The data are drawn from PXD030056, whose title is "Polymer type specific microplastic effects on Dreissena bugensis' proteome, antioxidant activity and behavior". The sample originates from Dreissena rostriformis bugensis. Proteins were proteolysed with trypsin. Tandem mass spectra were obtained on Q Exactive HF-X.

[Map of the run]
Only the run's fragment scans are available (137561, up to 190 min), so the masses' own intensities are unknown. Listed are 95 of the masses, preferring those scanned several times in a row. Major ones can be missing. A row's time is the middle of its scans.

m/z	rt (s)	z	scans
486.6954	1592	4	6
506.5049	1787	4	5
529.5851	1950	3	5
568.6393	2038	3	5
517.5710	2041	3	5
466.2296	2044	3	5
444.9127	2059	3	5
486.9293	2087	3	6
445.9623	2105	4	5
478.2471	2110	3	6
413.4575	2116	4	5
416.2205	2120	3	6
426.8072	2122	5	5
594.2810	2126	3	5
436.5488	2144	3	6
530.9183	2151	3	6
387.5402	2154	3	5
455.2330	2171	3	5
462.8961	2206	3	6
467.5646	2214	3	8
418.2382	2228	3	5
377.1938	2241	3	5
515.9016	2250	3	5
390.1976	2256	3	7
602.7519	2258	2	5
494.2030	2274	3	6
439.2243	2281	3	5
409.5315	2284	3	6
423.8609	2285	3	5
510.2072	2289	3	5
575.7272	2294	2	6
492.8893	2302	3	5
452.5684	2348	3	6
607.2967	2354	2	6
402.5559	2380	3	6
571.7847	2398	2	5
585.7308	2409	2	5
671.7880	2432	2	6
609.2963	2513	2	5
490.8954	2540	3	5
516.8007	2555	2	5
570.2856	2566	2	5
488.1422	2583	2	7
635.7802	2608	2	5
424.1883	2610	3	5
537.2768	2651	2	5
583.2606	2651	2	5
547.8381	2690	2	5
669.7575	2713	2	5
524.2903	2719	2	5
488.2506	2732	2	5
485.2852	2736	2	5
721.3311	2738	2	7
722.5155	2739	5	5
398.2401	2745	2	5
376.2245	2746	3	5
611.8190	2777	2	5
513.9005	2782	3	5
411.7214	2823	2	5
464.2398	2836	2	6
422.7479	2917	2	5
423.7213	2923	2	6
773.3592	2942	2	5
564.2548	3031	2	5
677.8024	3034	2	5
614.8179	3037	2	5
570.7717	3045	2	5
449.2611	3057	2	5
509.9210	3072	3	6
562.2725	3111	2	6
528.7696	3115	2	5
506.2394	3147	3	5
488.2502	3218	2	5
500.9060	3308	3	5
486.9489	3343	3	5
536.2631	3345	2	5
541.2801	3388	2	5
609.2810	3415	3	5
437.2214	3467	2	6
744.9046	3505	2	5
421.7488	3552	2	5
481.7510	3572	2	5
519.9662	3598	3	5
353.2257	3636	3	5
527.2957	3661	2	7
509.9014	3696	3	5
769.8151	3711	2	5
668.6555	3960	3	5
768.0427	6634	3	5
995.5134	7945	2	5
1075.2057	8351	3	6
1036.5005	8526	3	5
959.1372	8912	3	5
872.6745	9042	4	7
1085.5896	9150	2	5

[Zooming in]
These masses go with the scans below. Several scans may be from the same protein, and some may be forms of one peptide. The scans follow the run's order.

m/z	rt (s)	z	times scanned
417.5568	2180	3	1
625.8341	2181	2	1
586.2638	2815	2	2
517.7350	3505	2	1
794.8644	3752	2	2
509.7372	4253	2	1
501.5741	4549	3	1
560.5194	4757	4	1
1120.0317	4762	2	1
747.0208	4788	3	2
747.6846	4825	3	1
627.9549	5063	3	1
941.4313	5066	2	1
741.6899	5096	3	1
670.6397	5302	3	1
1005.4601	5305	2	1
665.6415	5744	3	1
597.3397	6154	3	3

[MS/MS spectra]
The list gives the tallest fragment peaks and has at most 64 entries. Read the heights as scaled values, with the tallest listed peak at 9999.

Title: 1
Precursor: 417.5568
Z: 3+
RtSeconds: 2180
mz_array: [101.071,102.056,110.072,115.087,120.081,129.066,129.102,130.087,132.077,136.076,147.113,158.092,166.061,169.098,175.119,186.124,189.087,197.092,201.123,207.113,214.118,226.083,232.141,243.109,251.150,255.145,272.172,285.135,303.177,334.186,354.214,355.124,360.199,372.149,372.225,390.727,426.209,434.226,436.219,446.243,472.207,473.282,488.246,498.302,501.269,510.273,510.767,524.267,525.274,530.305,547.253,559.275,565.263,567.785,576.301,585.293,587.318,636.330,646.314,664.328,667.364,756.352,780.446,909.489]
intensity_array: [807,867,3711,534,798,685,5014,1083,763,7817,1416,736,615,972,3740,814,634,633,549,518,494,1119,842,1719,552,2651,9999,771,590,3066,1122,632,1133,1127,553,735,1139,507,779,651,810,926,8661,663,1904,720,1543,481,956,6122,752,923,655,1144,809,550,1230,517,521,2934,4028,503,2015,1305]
Plausible peptides:
#1 VNQELHGIQGR, medium, 75%
Fragment assignments: 101.071 [Q immonium], 102.056 [E immonium], 110.072 [H immonium], 158.092 [y1-NH3], 175.119 [y1], 186.124 [a2], 197.092 [b2-NH3], 214.118 [b2], 232.141 [y2], 334.186 [y6++], 360.199 [y3], 372.149 [NQE internal], 390.727 [y7++], 446.243 [b8++], 473.282 [y4], 510.273 [b9++], 510.767 [y9-NH3++], 530.305 [y5], 567.785 [y10-NH3++], 576.301 [y10++], 667.364 [y6], 780.446 [y7], 909.489 [y8]

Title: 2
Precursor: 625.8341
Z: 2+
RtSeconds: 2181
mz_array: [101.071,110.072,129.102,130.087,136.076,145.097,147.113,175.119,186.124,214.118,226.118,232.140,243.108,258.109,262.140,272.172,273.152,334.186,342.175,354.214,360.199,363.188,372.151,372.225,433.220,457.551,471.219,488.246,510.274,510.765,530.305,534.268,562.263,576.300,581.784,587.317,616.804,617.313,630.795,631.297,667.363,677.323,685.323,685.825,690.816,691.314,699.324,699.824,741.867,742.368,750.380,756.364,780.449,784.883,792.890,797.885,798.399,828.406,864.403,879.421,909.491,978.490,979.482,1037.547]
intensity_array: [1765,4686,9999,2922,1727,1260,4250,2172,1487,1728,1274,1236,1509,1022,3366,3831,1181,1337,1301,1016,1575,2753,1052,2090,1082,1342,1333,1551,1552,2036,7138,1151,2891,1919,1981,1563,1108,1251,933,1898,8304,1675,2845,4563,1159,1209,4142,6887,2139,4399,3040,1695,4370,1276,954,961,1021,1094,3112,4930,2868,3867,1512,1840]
Plausible peptides:
#1 VNQELHGIQGR, medium, 75%
Fragment assignments: 101.071 [Q immonium], 110.072 [H immonium], 175.119 [y1], 186.124 [a2], 214.118 [b2], 232.140 [y2], 334.186 [y6++], 342.175 [b3], 360.199 [y3], 372.151 [NQE internal], 471.219 [b4], 510.765 [y9-NH3++], 530.305 [y5], 576.300 [y10++], 667.363 [y6], 780.449 [y7], 909.491 [y8], 1037.547 [y9]

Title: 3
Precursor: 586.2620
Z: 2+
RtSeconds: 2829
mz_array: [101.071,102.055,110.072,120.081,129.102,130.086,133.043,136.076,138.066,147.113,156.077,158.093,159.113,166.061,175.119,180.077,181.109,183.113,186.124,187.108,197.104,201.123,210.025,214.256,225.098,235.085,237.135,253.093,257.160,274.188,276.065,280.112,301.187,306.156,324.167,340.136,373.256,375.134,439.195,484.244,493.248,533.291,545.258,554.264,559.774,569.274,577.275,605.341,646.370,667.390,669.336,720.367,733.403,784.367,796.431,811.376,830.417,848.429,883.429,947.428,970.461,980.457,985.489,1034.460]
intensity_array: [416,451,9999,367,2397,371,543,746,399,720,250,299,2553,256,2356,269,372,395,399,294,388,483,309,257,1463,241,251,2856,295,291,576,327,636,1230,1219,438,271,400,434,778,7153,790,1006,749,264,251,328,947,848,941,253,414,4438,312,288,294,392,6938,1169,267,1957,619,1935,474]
Plausible peptides:
#1 HSYDAIYM[+15.9949]R, medium, 75%
Fragment assignments: 110.072 [H immonium], 136.076 [Y immonium], 158.093 [y1-NH3], 175.119 [y1], 197.104 [a2], 225.098 [b2], 554.264 [precursor-CH4SO++], 605.341 [y5-CH4SO], 669.336 [y5], 720.367 [y6-CH4SO], 784.367 [y6], 883.429 [y7-CH4SO], 947.428 [y7], 970.461 [y8-CH4SO], 1034.460 [y8]

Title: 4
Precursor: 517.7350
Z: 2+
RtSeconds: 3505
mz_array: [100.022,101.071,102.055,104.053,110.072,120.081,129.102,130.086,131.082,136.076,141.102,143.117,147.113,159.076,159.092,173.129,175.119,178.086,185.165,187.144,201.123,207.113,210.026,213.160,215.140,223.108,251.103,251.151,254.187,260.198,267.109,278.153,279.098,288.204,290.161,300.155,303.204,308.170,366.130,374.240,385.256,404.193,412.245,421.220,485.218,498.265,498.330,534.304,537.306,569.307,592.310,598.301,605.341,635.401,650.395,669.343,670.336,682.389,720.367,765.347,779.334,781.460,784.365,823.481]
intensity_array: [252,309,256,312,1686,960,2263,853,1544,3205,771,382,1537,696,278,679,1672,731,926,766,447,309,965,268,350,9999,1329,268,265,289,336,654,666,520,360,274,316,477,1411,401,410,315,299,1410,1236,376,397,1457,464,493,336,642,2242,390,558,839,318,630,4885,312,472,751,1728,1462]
Plausible peptides:
#1 SYDAIYM[+15.9949]R, high, 99%
Fragment assignments: 104.053 [M immonium], 136.076 [Y immonium], 175.119 [y1], 223.108 [a2], 251.103 [b2], 300.155 [DAI internal], 366.130 [b3], 421.220 [y3-CH4SO], 485.218 [y3], 534.304 [y4-CH4SO], 598.301 [y4], 605.341 [y5-CH4SO], 669.343 [y5], 720.367 [y6-CH4SO], 784.365 [y6]

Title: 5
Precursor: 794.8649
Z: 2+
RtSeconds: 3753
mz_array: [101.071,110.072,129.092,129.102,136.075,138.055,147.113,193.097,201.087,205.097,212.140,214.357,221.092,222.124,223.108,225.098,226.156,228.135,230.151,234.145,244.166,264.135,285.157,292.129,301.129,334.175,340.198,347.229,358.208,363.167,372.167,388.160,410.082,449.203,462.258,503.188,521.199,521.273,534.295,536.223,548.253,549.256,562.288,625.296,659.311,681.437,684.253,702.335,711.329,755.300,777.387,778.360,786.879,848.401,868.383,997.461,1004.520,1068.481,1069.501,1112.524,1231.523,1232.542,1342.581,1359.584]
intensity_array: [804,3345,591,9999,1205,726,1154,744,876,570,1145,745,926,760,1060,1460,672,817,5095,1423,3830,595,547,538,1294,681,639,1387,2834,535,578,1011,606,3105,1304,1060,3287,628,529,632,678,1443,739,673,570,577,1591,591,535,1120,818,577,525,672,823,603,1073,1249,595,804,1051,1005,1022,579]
Plausible peptides:
#1 TKQYAELAYHSYD, high, 99%
Fragment assignments: 101.071 [Q immonium], 110.072 [H immonium], 136.075 [Y immonium], 212.140 [b2-H2O], 230.151 [b2], 340.198 [b3-H2O], 358.208 [b3], 363.167 [QYA internal], 372.167 [AYH internal], 388.160 [YHS internal], 503.188 [y4-H2O], 521.199 [y4], 521.273 [b4], 684.253 [y5], 755.300 [y6], 868.383 [y7], 1231.523 [y10], 1359.584 [y11]

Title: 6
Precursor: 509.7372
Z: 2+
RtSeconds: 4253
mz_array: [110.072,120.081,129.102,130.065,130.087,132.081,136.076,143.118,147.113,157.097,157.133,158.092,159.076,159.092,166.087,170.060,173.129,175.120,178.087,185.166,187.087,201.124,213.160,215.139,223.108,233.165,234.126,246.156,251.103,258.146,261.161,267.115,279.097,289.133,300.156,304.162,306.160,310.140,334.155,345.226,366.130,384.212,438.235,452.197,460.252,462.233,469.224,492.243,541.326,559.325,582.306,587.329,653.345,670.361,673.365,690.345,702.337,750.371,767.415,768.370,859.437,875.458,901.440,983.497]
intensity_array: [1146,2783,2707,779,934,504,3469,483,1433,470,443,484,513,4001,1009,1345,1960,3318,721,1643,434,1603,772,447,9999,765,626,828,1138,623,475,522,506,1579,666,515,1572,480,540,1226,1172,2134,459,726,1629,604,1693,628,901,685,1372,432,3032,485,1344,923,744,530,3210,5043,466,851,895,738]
Against scan 4, the neutral mass is about 16.00 Da lighter. Shared peaks include scan 4's b2, b3 and y1. Shifted by that mass: that scan's y3 to 469.224, y4 to 582.306, y5 to 653.345, y6 to 768.370.
Plausible peptides:
#1 SYDAIYMR, high, 99%
Fragment assignments: 136.076 [Y immonium], 158.092 [y1-NH3], 175.120 [y1], 223.108 [a2], 251.103 [b2], 279.097 [YD internal], 289.133 [y2-NH3], 300.156 [DAI internal], 306.160 [y2], 366.130 [b3], 452.197 [y3-NH3], 469.224 [y3], 582.306 [y4], 653.345 [y5], 768.370 [y6]

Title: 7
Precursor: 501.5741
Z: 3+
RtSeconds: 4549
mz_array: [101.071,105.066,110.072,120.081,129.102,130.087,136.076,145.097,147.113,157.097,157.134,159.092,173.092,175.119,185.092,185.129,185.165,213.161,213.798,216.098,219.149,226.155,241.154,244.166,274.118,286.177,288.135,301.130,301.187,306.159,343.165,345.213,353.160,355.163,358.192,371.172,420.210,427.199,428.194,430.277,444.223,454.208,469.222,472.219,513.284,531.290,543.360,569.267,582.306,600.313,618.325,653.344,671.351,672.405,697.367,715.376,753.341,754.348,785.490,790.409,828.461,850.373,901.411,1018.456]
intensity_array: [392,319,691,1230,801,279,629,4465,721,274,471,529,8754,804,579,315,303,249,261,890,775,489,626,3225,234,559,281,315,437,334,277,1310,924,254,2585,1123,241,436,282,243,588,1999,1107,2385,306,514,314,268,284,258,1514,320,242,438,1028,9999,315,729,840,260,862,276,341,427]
Against scan 6, this peptide measures about 484.24 Da heavier. The peaks in common include that scan's y1, y2, y3, y4 and y5. Shifted by that mass: scan 6's b3 to 850.373 (b7 here).
Plausible peptides:
#1 LAYHSYDAIYMR, fairly high, 90%
Fragment assignments: 110.072 [H immonium], 136.076 [Y immonium], 157.134 [a2], 175.119 [y1], 185.129 [b2], 306.159 [y2], 469.222 [y3], 582.306 [y4], 653.344 [y5], 850.373 [b7]

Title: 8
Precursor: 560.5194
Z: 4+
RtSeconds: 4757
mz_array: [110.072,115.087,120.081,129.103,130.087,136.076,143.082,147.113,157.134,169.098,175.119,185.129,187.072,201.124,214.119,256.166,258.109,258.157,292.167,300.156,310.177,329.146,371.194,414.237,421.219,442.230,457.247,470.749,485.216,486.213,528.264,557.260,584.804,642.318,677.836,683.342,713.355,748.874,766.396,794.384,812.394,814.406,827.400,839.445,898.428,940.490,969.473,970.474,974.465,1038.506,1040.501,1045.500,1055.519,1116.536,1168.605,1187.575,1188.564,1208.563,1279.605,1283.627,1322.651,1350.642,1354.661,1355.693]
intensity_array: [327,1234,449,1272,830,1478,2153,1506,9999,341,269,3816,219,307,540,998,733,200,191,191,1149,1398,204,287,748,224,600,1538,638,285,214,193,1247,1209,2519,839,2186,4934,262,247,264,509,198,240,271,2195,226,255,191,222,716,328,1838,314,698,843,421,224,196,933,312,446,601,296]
Plausible peptides:
#1 TKQYAELAYHSYDAIYM[+15.9949]R, low, 40%
Fragment assignments: 110.072 [H immonium], 136.076 [Y immonium], 175.119 [y1], 258.157 [y2-CH4SO], 421.219 [y3-CH4SO], 485.216 [y3], 1187.575 [b10-H2O], 1188.564 [b10-NH3]

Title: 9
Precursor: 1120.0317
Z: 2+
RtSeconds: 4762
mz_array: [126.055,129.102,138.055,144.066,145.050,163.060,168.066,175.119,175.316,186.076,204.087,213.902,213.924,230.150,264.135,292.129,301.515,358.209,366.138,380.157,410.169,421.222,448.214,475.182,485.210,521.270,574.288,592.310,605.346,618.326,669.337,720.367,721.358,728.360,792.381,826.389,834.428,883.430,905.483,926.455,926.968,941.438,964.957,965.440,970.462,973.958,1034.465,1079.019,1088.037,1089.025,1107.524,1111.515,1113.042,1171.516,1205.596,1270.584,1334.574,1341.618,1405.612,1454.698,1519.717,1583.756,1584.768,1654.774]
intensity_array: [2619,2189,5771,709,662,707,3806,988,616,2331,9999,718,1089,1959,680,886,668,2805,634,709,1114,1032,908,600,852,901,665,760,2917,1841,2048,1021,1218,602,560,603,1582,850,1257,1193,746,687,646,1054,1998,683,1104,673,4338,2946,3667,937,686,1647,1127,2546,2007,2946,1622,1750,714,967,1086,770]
Relative to scan 4, the neutral mass is about 1204.59 Da heavier. Shared peaks include scan 4's y1, y3 and y5.
Plausible peptides:
#1 TKQYAELAYHSYDAIYM[+15.9949]R, high, 99%
Fragment assignments: 175.119 [y1], 230.150 [b2], 358.209 [b3], 421.222 [y3-CH4SO], 485.210 [y3], 521.270 [b4], 574.288 [b5-H2O], 592.310 [b5], 605.346 [y5-CH4SO], 669.337 [y5], 720.367 [y6-CH4SO], 721.358 [b6], 728.360 [b12++], 834.428 [b7], 883.430 [y7-CH4SO], 905.483 [b8], 941.438 [y15++], 970.462 [y8-CH4SO], 1034.465 [y8], 1088.037 [precursor-CH4SO++], 1107.524 [y9-CH4SO], 1111.515 [precursor-NH3++], 1171.516 [y9], 1205.596 [b10], 1270.584 [y10-CH4SO], 1334.574 [y10], 1341.618 [y11-CH4SO], 1405.612 [y11], 1583.756 [y13-CH4SO], 1584.768 [y13-CH4SO M+1]

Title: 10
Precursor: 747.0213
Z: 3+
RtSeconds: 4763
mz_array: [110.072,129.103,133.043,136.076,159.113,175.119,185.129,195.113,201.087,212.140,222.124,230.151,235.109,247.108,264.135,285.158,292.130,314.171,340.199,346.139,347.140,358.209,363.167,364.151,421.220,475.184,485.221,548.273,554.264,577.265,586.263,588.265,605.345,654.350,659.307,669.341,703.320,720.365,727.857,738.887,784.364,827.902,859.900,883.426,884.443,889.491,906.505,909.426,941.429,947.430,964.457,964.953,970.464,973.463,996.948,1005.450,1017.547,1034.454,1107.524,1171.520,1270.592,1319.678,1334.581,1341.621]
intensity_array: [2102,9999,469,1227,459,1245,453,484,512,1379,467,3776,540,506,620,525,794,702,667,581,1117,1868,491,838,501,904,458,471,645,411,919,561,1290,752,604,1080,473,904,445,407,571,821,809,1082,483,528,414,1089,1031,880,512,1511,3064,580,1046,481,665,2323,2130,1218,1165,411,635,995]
The same neutral mass as scan 9, at another charge and at about the same time. The peaks in common include that scan's b3, y1, y3, y5, y8, y9, y10 and y15++.
Plausible peptides:
#1 TKQYAELAYHSYDAIYM[+15.9949]R, high, 99%
Fragment assignments: 110.072 [H immonium], 136.076 [Y immonium], 175.119 [y1], 212.140 [b2-H2O], 230.151 [b2], 314.171 [AEL internal], 340.199 [b3-H2O], 346.139 [YAE-H2O internal], 358.209 [b3], 363.167 [QYA internal], 364.151 [YAE internal], 421.220 [y3-CH4SO], 485.221 [y3], 554.264 [y9-CH4SO++], 577.265 [y9-H2O++], 586.263 [y9++], 605.345 [y5-CH4SO], 669.341 [y5], 703.320 [y11++], 720.365 [y6-CH4SO], 784.364 [y6], 827.902 [y14-CH4SO++], 859.900 [y14++], 883.426 [y7-CH4SO], 909.426 [y15-CH4SO++], 941.429 [y15++], 947.430 [y7], 970.464 [y8-CH4SO], 973.463 [y16-CH4SO++], 996.948 [y16-NH3++], 1005.450 [y16++], 1034.454 [y8], 1107.524 [y9-CH4SO], 1171.520 [y9], 1270.592 [y10-CH4SO], 1334.581 [y10], 1341.621 [y11-CH4SO]

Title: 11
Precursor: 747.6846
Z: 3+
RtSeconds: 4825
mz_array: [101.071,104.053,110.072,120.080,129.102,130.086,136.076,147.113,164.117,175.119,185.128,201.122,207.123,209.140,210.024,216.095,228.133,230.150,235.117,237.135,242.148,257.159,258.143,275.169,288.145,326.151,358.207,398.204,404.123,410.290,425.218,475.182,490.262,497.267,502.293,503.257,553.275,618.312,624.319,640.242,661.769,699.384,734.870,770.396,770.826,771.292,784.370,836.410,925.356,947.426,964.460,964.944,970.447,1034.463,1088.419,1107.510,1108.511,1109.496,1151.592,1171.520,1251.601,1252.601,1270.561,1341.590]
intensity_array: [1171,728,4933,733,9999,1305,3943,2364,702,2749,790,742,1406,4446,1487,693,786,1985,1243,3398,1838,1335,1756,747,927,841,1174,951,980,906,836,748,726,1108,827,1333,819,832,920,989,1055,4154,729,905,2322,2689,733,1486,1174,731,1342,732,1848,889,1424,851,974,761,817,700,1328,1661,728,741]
Plausible peptides:
#1 TKQYAELAYHSYDAIYM[+15.9949]R selected as M+2, medium, 70%
#2 TKQ[+0.9840]YAELAYHSYDAIYM[+15.9949]R selected as M+1, very low, 5%
A deamidated peptide is hard to tell from a heavier isotope of the unmodified one.
Fragment assignments (best match): 101.071 [Q immonium], 104.053 [M immonium], 110.072 [H immonium], 136.076 [Y immonium], 175.119 [y1], 230.150 [b2], 288.145 [b5-NH3++], 358.207 [b3], 503.257 [b4-H2O], 784.370 [y6], 947.426 [y7], 1034.463 [y8], 1171.520 [y9]

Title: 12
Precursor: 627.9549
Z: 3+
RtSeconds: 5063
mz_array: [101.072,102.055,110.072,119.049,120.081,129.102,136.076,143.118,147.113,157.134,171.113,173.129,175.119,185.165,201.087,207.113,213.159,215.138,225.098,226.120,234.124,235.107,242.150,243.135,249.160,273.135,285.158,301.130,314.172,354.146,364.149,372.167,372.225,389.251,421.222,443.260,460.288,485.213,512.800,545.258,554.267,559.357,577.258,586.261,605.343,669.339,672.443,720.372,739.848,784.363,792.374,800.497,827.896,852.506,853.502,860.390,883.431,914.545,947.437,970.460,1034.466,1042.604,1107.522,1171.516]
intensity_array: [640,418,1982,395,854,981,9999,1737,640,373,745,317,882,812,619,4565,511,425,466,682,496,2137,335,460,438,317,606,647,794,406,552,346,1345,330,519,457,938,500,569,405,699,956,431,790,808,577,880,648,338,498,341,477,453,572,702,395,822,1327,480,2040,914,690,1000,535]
Against scan 10, the neutral mass is about 357.20 Da lighter. The peaks in common include that scan's y1, y3, y5, y6, y7, y8, y9 and y9++.
Plausible peptides:
#1 YAELAYHSYDAIYM[+15.9949]R, high, 99%
Fragment assignments: 102.055 [E immonium], 110.072 [H immonium], 136.076 [Y immonium], 175.119 [y1], 201.087 [AE internal], 207.113 [a2], 215.138 [EL-CO internal], 225.098 [HS internal], 235.107 [b2], 243.135 [EL internal], 273.135 [YH-CO internal], 301.130 [YH internal], 314.172 [AEL internal], 364.149 [b3], 372.167 [AYH internal], 421.222 [y3-CH4SO], 485.213 [y3], 554.267 [y9-CH4SO++], 577.258 [y9-H2O++], 586.261 [y9++], 605.343 [y5-CH4SO], 669.339 [y5], 784.363 [y6], 883.431 [y7-CH4SO], 947.437 [y7], 970.460 [y8-CH4SO], 1034.466 [y8], 1107.522 [y9-CH4SO], 1171.516 [y9]

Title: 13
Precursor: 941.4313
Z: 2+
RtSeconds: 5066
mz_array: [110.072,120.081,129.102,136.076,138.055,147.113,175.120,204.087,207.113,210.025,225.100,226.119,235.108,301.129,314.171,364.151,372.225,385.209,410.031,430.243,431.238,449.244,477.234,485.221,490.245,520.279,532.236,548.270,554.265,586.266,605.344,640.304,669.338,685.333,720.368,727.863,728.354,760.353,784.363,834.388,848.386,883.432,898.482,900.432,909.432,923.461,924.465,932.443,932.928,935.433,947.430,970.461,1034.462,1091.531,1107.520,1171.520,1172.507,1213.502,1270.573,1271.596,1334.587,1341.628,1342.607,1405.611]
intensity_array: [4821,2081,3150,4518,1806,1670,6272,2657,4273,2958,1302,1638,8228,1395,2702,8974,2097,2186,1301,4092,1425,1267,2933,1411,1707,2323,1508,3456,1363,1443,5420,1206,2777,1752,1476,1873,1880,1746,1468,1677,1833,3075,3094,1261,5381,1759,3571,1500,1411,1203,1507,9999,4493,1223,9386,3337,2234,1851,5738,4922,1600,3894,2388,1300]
The same neutral mass as scan 12, at another charge and at about the same time. Recurring here: that scan's y1, y3, y5, y6, y7, y8, y9 and y9++.
Plausible peptides:
#1 YAELAYHSYDAIYM[+15.9949]R, high, 99%
Fragment assignments: 110.072 [H immonium], 136.076 [Y immonium], 175.120 [y1], 207.113 [a2], 235.108 [b2], 314.171 [AEL internal], 364.151 [b3], 385.209 [AELA internal], 477.234 [b4], 485.221 [y3], 520.279 [a5], 548.270 [b5], 554.265 [y9-CH4SO++], 586.266 [y9++], 605.344 [y5-CH4SO], 669.338 [y5], 720.368 [y6-CH4SO], 784.363 [y6], 848.386 [b7], 883.432 [y7-CH4SO], 909.432 [precursor-CH4SO++], 932.928 [precursor-NH3++], 935.433 [b8], 947.430 [y7], 970.461 [y8-CH4SO], 1034.462 [y8], 1107.520 [y9-CH4SO], 1171.520 [y9], 1213.502 [b10], 1334.587 [y10], 1341.628 [y11-CH4SO], 1405.611 [y11]

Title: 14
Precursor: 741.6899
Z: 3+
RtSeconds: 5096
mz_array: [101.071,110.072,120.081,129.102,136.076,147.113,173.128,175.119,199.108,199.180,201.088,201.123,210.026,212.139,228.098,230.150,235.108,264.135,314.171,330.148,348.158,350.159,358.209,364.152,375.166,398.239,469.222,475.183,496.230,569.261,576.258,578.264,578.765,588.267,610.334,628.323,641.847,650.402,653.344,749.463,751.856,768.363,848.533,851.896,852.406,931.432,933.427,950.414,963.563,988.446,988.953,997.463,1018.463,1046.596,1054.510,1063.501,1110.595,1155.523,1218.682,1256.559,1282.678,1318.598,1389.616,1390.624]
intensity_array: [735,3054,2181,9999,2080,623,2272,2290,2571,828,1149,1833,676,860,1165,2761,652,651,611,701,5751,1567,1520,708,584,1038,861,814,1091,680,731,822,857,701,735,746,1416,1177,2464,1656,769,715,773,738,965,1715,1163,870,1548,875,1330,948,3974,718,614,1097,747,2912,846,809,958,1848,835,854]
Relative to scan 10, this peptide measures about 15.99 Da lighter. Recurring here: that scan's b2, b3 and y1. Moved by the same mass: scan 10's y3 to 469.222, y5 to 653.344, y6 to 768.363, y7 to 931.432, y8 to 1018.463.
Plausible peptides:
#1 TKQYAELAYHSYDAIYMR, high, 99%
Fragment assignments: 101.071 [Q immonium], 110.072 [H immonium], 136.076 [Y immonium], 175.119 [y1], 212.139 [b2-H2O], 230.150 [b2], 314.171 [AEL internal], 358.209 [b3], 364.152 [YAE internal], 469.222 [y3], 569.261 [y9-H2O++], 578.264 [y9++], 578.765 [y9++ M+1], 653.344 [y5], 751.856 [y12++], 768.363 [y6], 851.896 [y14++], 931.432 [y7], 933.427 [y15++], 988.446 [y16-H2O++], 988.953 [y16-NH3++], 997.463 [y16++], 1018.463 [y8], 1155.523 [y9], 1318.598 [y10], 1389.616 [y11], 1390.624 [y11 M+1]
Likely interfering peptide: TVTAM[+15.9949]DVVYALKR (2+, m/z 741.90): 201.123 [b2], 749.463 [y6], 848.533 [y7], 963.563 [y8], 1110.595 [y9], 1282.678 [y11]

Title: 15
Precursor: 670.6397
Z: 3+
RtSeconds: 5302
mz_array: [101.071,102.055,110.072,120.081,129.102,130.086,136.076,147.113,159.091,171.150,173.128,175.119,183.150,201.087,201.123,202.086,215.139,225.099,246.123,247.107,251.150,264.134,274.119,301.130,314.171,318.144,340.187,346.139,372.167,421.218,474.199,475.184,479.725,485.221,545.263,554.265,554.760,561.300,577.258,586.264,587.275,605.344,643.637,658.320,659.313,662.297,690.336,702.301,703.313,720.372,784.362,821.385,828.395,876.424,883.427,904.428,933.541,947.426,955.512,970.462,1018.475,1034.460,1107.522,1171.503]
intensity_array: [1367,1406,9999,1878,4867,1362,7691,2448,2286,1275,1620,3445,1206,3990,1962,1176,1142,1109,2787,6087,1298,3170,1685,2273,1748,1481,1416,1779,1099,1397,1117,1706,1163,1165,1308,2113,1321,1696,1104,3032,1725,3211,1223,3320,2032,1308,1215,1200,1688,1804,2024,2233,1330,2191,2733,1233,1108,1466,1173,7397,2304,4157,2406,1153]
Relative to scan 13, the neutral mass is about 128.05 Da heavier. The peaks in common include scan 13's y1, y3, y6, y7, y8 and y9++.
Plausible peptides:
#1 QYAELAYHSYDAIYM[+15.9949]R, fairly high, 90%
Fragment assignments: 101.071 [a1], 102.055 [E immonium], 110.072 [H immonium], 136.076 [Y immonium], 175.119 [y1], 201.087 [AE internal], 225.099 [HS internal], 264.134 [a2], 274.119 [b2-H2O], 301.130 [YH internal], 314.171 [AEL internal], 346.139 [b3-NH3], 372.167 [AYH internal], 421.218 [y3-CH4SO], 474.199 [b4-H2O], 475.184 [b4-NH3], 479.725 [b8-H2O++], 485.221 [y3], 554.265 [y9-CH4SO++], 577.258 [y9-H2O++], 586.264 [y9++], 587.275 [b5-H2O], 605.344 [y5-CH4SO], 658.320 [b6-H2O], 703.313 [y11++], 720.372 [y6-CH4SO], 784.362 [y6], 821.385 [b7-H2O], 883.427 [y7-CH4SO], 947.426 [y7], 970.462 [y8-CH4SO], 1034.460 [y8], 1107.522 [y9-CH4SO]

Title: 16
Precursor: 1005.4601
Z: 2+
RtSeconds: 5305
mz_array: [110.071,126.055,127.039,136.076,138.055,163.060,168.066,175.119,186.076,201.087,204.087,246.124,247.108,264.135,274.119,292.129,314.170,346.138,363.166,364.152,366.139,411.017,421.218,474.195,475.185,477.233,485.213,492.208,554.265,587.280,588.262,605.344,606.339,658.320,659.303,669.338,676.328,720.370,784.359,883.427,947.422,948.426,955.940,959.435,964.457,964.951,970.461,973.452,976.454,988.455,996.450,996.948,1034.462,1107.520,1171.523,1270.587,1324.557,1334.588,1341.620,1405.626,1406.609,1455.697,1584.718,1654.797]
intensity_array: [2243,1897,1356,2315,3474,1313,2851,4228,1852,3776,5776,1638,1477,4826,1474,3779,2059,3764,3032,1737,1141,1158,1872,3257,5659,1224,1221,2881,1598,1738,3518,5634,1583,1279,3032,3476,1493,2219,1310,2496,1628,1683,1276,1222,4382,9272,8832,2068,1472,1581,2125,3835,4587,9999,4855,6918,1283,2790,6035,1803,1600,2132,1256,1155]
Same neutral mass as scan 15, at another charge and at about the same time. The peaks in common include scan 15's y1, y3, y6, y7 and y8.
Plausible peptides:
#1 QYAELAYHSYDAIYM[+15.9949]R, high, 99%
Fragment assignments: 110.071 [H immonium], 136.076 [Y immonium], 175.119 [y1], 201.087 [AE internal], 264.135 [a2], 274.119 [b2-H2O], 292.129 [b2], 314.170 [AEL internal], 346.138 [b3-NH3], 363.166 [b3], 364.152 [YAE internal], 421.218 [y3-CH4SO], 474.195 [b4-H2O], 475.185 [b4-NH3], 477.233 [YAEL internal], 485.213 [y3], 492.208 [b4], 587.280 [b5-H2O], 588.262 [b5-NH3], 605.344 [y5-CH4SO], 658.320 [b6-H2O], 659.303 [b6-NH3], 669.338 [y5], 676.328 [b6], 720.370 [y6-CH4SO], 784.359 [y6], 883.427 [y7-CH4SO], 947.422 [y7], 948.426 [y7 M+1], 959.435 [b8-NH3], 970.461 [y8-CH4SO], 973.452 [precursor-CH4SO++], 976.454 [b8], 996.450 [precursor-H2O++], 996.948 [precursor-NH3++], 1034.462 [y8], 1107.520 [y9-CH4SO], 1171.523 [y9], 1270.587 [y10-CH4SO], 1324.557 [b11-NH3], 1334.588 [y10], 1341.620 [y11-CH4SO], 1405.626 [y11], 1654.797 [y14-CH4SO]

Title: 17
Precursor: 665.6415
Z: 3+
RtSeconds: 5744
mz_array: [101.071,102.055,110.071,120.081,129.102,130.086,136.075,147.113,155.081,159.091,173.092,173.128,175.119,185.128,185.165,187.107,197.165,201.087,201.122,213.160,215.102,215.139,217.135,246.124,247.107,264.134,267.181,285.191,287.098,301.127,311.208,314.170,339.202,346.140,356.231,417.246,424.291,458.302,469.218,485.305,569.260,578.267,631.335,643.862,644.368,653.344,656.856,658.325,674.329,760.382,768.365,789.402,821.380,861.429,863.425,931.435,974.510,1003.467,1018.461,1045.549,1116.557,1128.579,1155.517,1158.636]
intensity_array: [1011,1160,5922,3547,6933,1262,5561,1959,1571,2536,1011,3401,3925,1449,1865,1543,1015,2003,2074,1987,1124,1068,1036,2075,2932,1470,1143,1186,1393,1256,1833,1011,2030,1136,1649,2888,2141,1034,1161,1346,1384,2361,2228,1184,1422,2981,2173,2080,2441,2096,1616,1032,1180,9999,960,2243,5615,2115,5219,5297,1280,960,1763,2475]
Plausible peptides:
#1 QYAELAYHSYDAIYMR selected as M+1, fairly high, 90%
Fragment assignments: 101.071 [a1], 102.055 [E immonium], 110.071 [H immonium], 136.075 [Y immonium], 175.119 [y1], 264.134 [a2], 314.170 [AEL internal], 346.140 [b3-NH3], 469.218 [y3], 569.260 [y9-H2O++], 578.267 [y9++], 653.344 [y5], 658.325 [b6-H2O], 768.365 [y6], 821.380 [b7-H2O], 931.435 [y7], 1018.461 [y8], 1155.517 [y9]

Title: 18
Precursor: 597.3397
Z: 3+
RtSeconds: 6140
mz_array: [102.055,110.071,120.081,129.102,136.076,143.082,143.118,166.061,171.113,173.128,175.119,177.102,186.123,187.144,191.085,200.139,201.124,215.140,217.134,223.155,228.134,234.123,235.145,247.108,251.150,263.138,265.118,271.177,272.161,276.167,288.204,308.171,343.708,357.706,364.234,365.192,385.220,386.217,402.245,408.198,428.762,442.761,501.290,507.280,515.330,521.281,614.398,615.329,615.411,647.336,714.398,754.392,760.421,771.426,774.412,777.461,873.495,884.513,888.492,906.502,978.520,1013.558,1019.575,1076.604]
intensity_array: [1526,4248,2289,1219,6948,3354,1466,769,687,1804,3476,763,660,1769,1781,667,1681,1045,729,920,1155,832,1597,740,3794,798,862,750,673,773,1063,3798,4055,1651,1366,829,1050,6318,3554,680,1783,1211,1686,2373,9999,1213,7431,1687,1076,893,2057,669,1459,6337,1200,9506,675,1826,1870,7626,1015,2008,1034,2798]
Plausible peptides: no peptide assigned

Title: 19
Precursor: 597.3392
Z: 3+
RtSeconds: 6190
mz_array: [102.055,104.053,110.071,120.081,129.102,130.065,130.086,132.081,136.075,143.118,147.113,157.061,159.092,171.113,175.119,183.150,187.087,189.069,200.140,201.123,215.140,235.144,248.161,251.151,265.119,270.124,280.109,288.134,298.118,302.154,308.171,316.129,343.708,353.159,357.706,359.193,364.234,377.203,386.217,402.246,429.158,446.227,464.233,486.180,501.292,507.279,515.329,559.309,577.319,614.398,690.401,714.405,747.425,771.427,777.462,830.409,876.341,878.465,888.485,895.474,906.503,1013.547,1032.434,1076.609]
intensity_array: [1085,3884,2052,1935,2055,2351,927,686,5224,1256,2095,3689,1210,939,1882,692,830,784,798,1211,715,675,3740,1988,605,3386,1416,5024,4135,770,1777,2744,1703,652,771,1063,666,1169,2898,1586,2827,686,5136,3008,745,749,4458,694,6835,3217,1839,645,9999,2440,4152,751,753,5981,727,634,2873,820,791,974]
Plausible peptides:
#1 LHLHNVGVE[+14.0157]YVLNLR, very low, 30%
Fragment assignments: 110.071 [H immonium], 136.075 [Y immonium], 175.119 [y1], 251.151 [b2], 308.171 [b5++], 357.706 [b6++], 364.234 [b3], 386.217 [b7++], 402.246 [y3], 501.292 [b4], 507.279 [b9++], 515.329 [y4], 614.398 [y5], 714.405 [b6], 771.427 [b7], 777.462 [y6], 1013.547 [b9], 1076.609 [y9]

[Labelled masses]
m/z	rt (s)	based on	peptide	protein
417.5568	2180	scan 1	VNQELHGIQGR (uncertain)	-
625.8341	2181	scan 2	VNQELHGIQGR (uncertain)	-
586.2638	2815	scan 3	HSYDAIYM[+15.9949]R (uncertain)	Uncharacterized protein (A0A9D4KTT1), if the peptide is right
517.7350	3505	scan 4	SYDAIYM[+15.9949]R	Uncharacterized protein (A0A9D4KTT1)
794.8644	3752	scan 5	TKQYAELAYHSYD	Uncharacterized protein (A0A9D4KTT1)
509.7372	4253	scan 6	SYDAIYMR	Uncharacterized protein (A0A9D4KTT1)
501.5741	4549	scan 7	LAYHSYDAIYMR	Uncharacterized protein (A0A9D4KTT1)
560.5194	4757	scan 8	TKQYAELAYHSYDAIYM[+15.9949]R (only a guess)	Uncharacterized protein (A0A9D4KTT1), if the peptide is right
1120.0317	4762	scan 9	TKQYAELAYHSYDAIYM[+15.9949]R	Uncharacterized protein (A0A9D4KTT1)
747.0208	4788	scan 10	TKQYAELAYHSYDAIYM[+15.9949]R	Uncharacterized protein (A0A9D4KTT1)
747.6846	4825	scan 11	TKQYAELAYHSYDAIYM[+15.9949]R selected as M+2 (uncertain)	Uncharacterized protein (A0A9D4KTT1), if the peptide is right
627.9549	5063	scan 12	YAELAYHSYDAIYM[+15.9949]R	Uncharacterized protein (A0A9D4KTT1)
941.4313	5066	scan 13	YAELAYHSYDAIYM[+15.9949]R	Uncharacterized protein (A0A9D4KTT1)
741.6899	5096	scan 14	TKQYAELAYHSYDAIYMR	Uncharacterized protein (A0A9D4KTT1)
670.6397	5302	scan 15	QYAELAYHSYDAIYM[+15.9949]R	Uncharacterized protein (A0A9D4KTT1)
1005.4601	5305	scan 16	QYAELAYHSYDAIYM[+15.9949]R	Uncharacterized protein (A0A9D4KTT1)
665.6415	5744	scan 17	QYAELAYHSYDAIYMR selected as M+1	Uncharacterized protein (A0A9D4KTT1)
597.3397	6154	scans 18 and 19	LHLHNVGVE[+14.0157]YVLNLR (only a guess)	Uncharacterized protein (A0A9D4KTT1), if the peptide is right

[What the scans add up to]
- Scans 4, 5, 6, 7, 9, 10, 12, 13, 14, 15, 16 and 17: 6 peptides of Uncharacterized protein (DPMN_088270, A0A9D4KTT1, Dreissena polymorpha). These scans cover residues 38-55 of its 195 residues. Scans 3, 8, 11 and 19 may belong here too.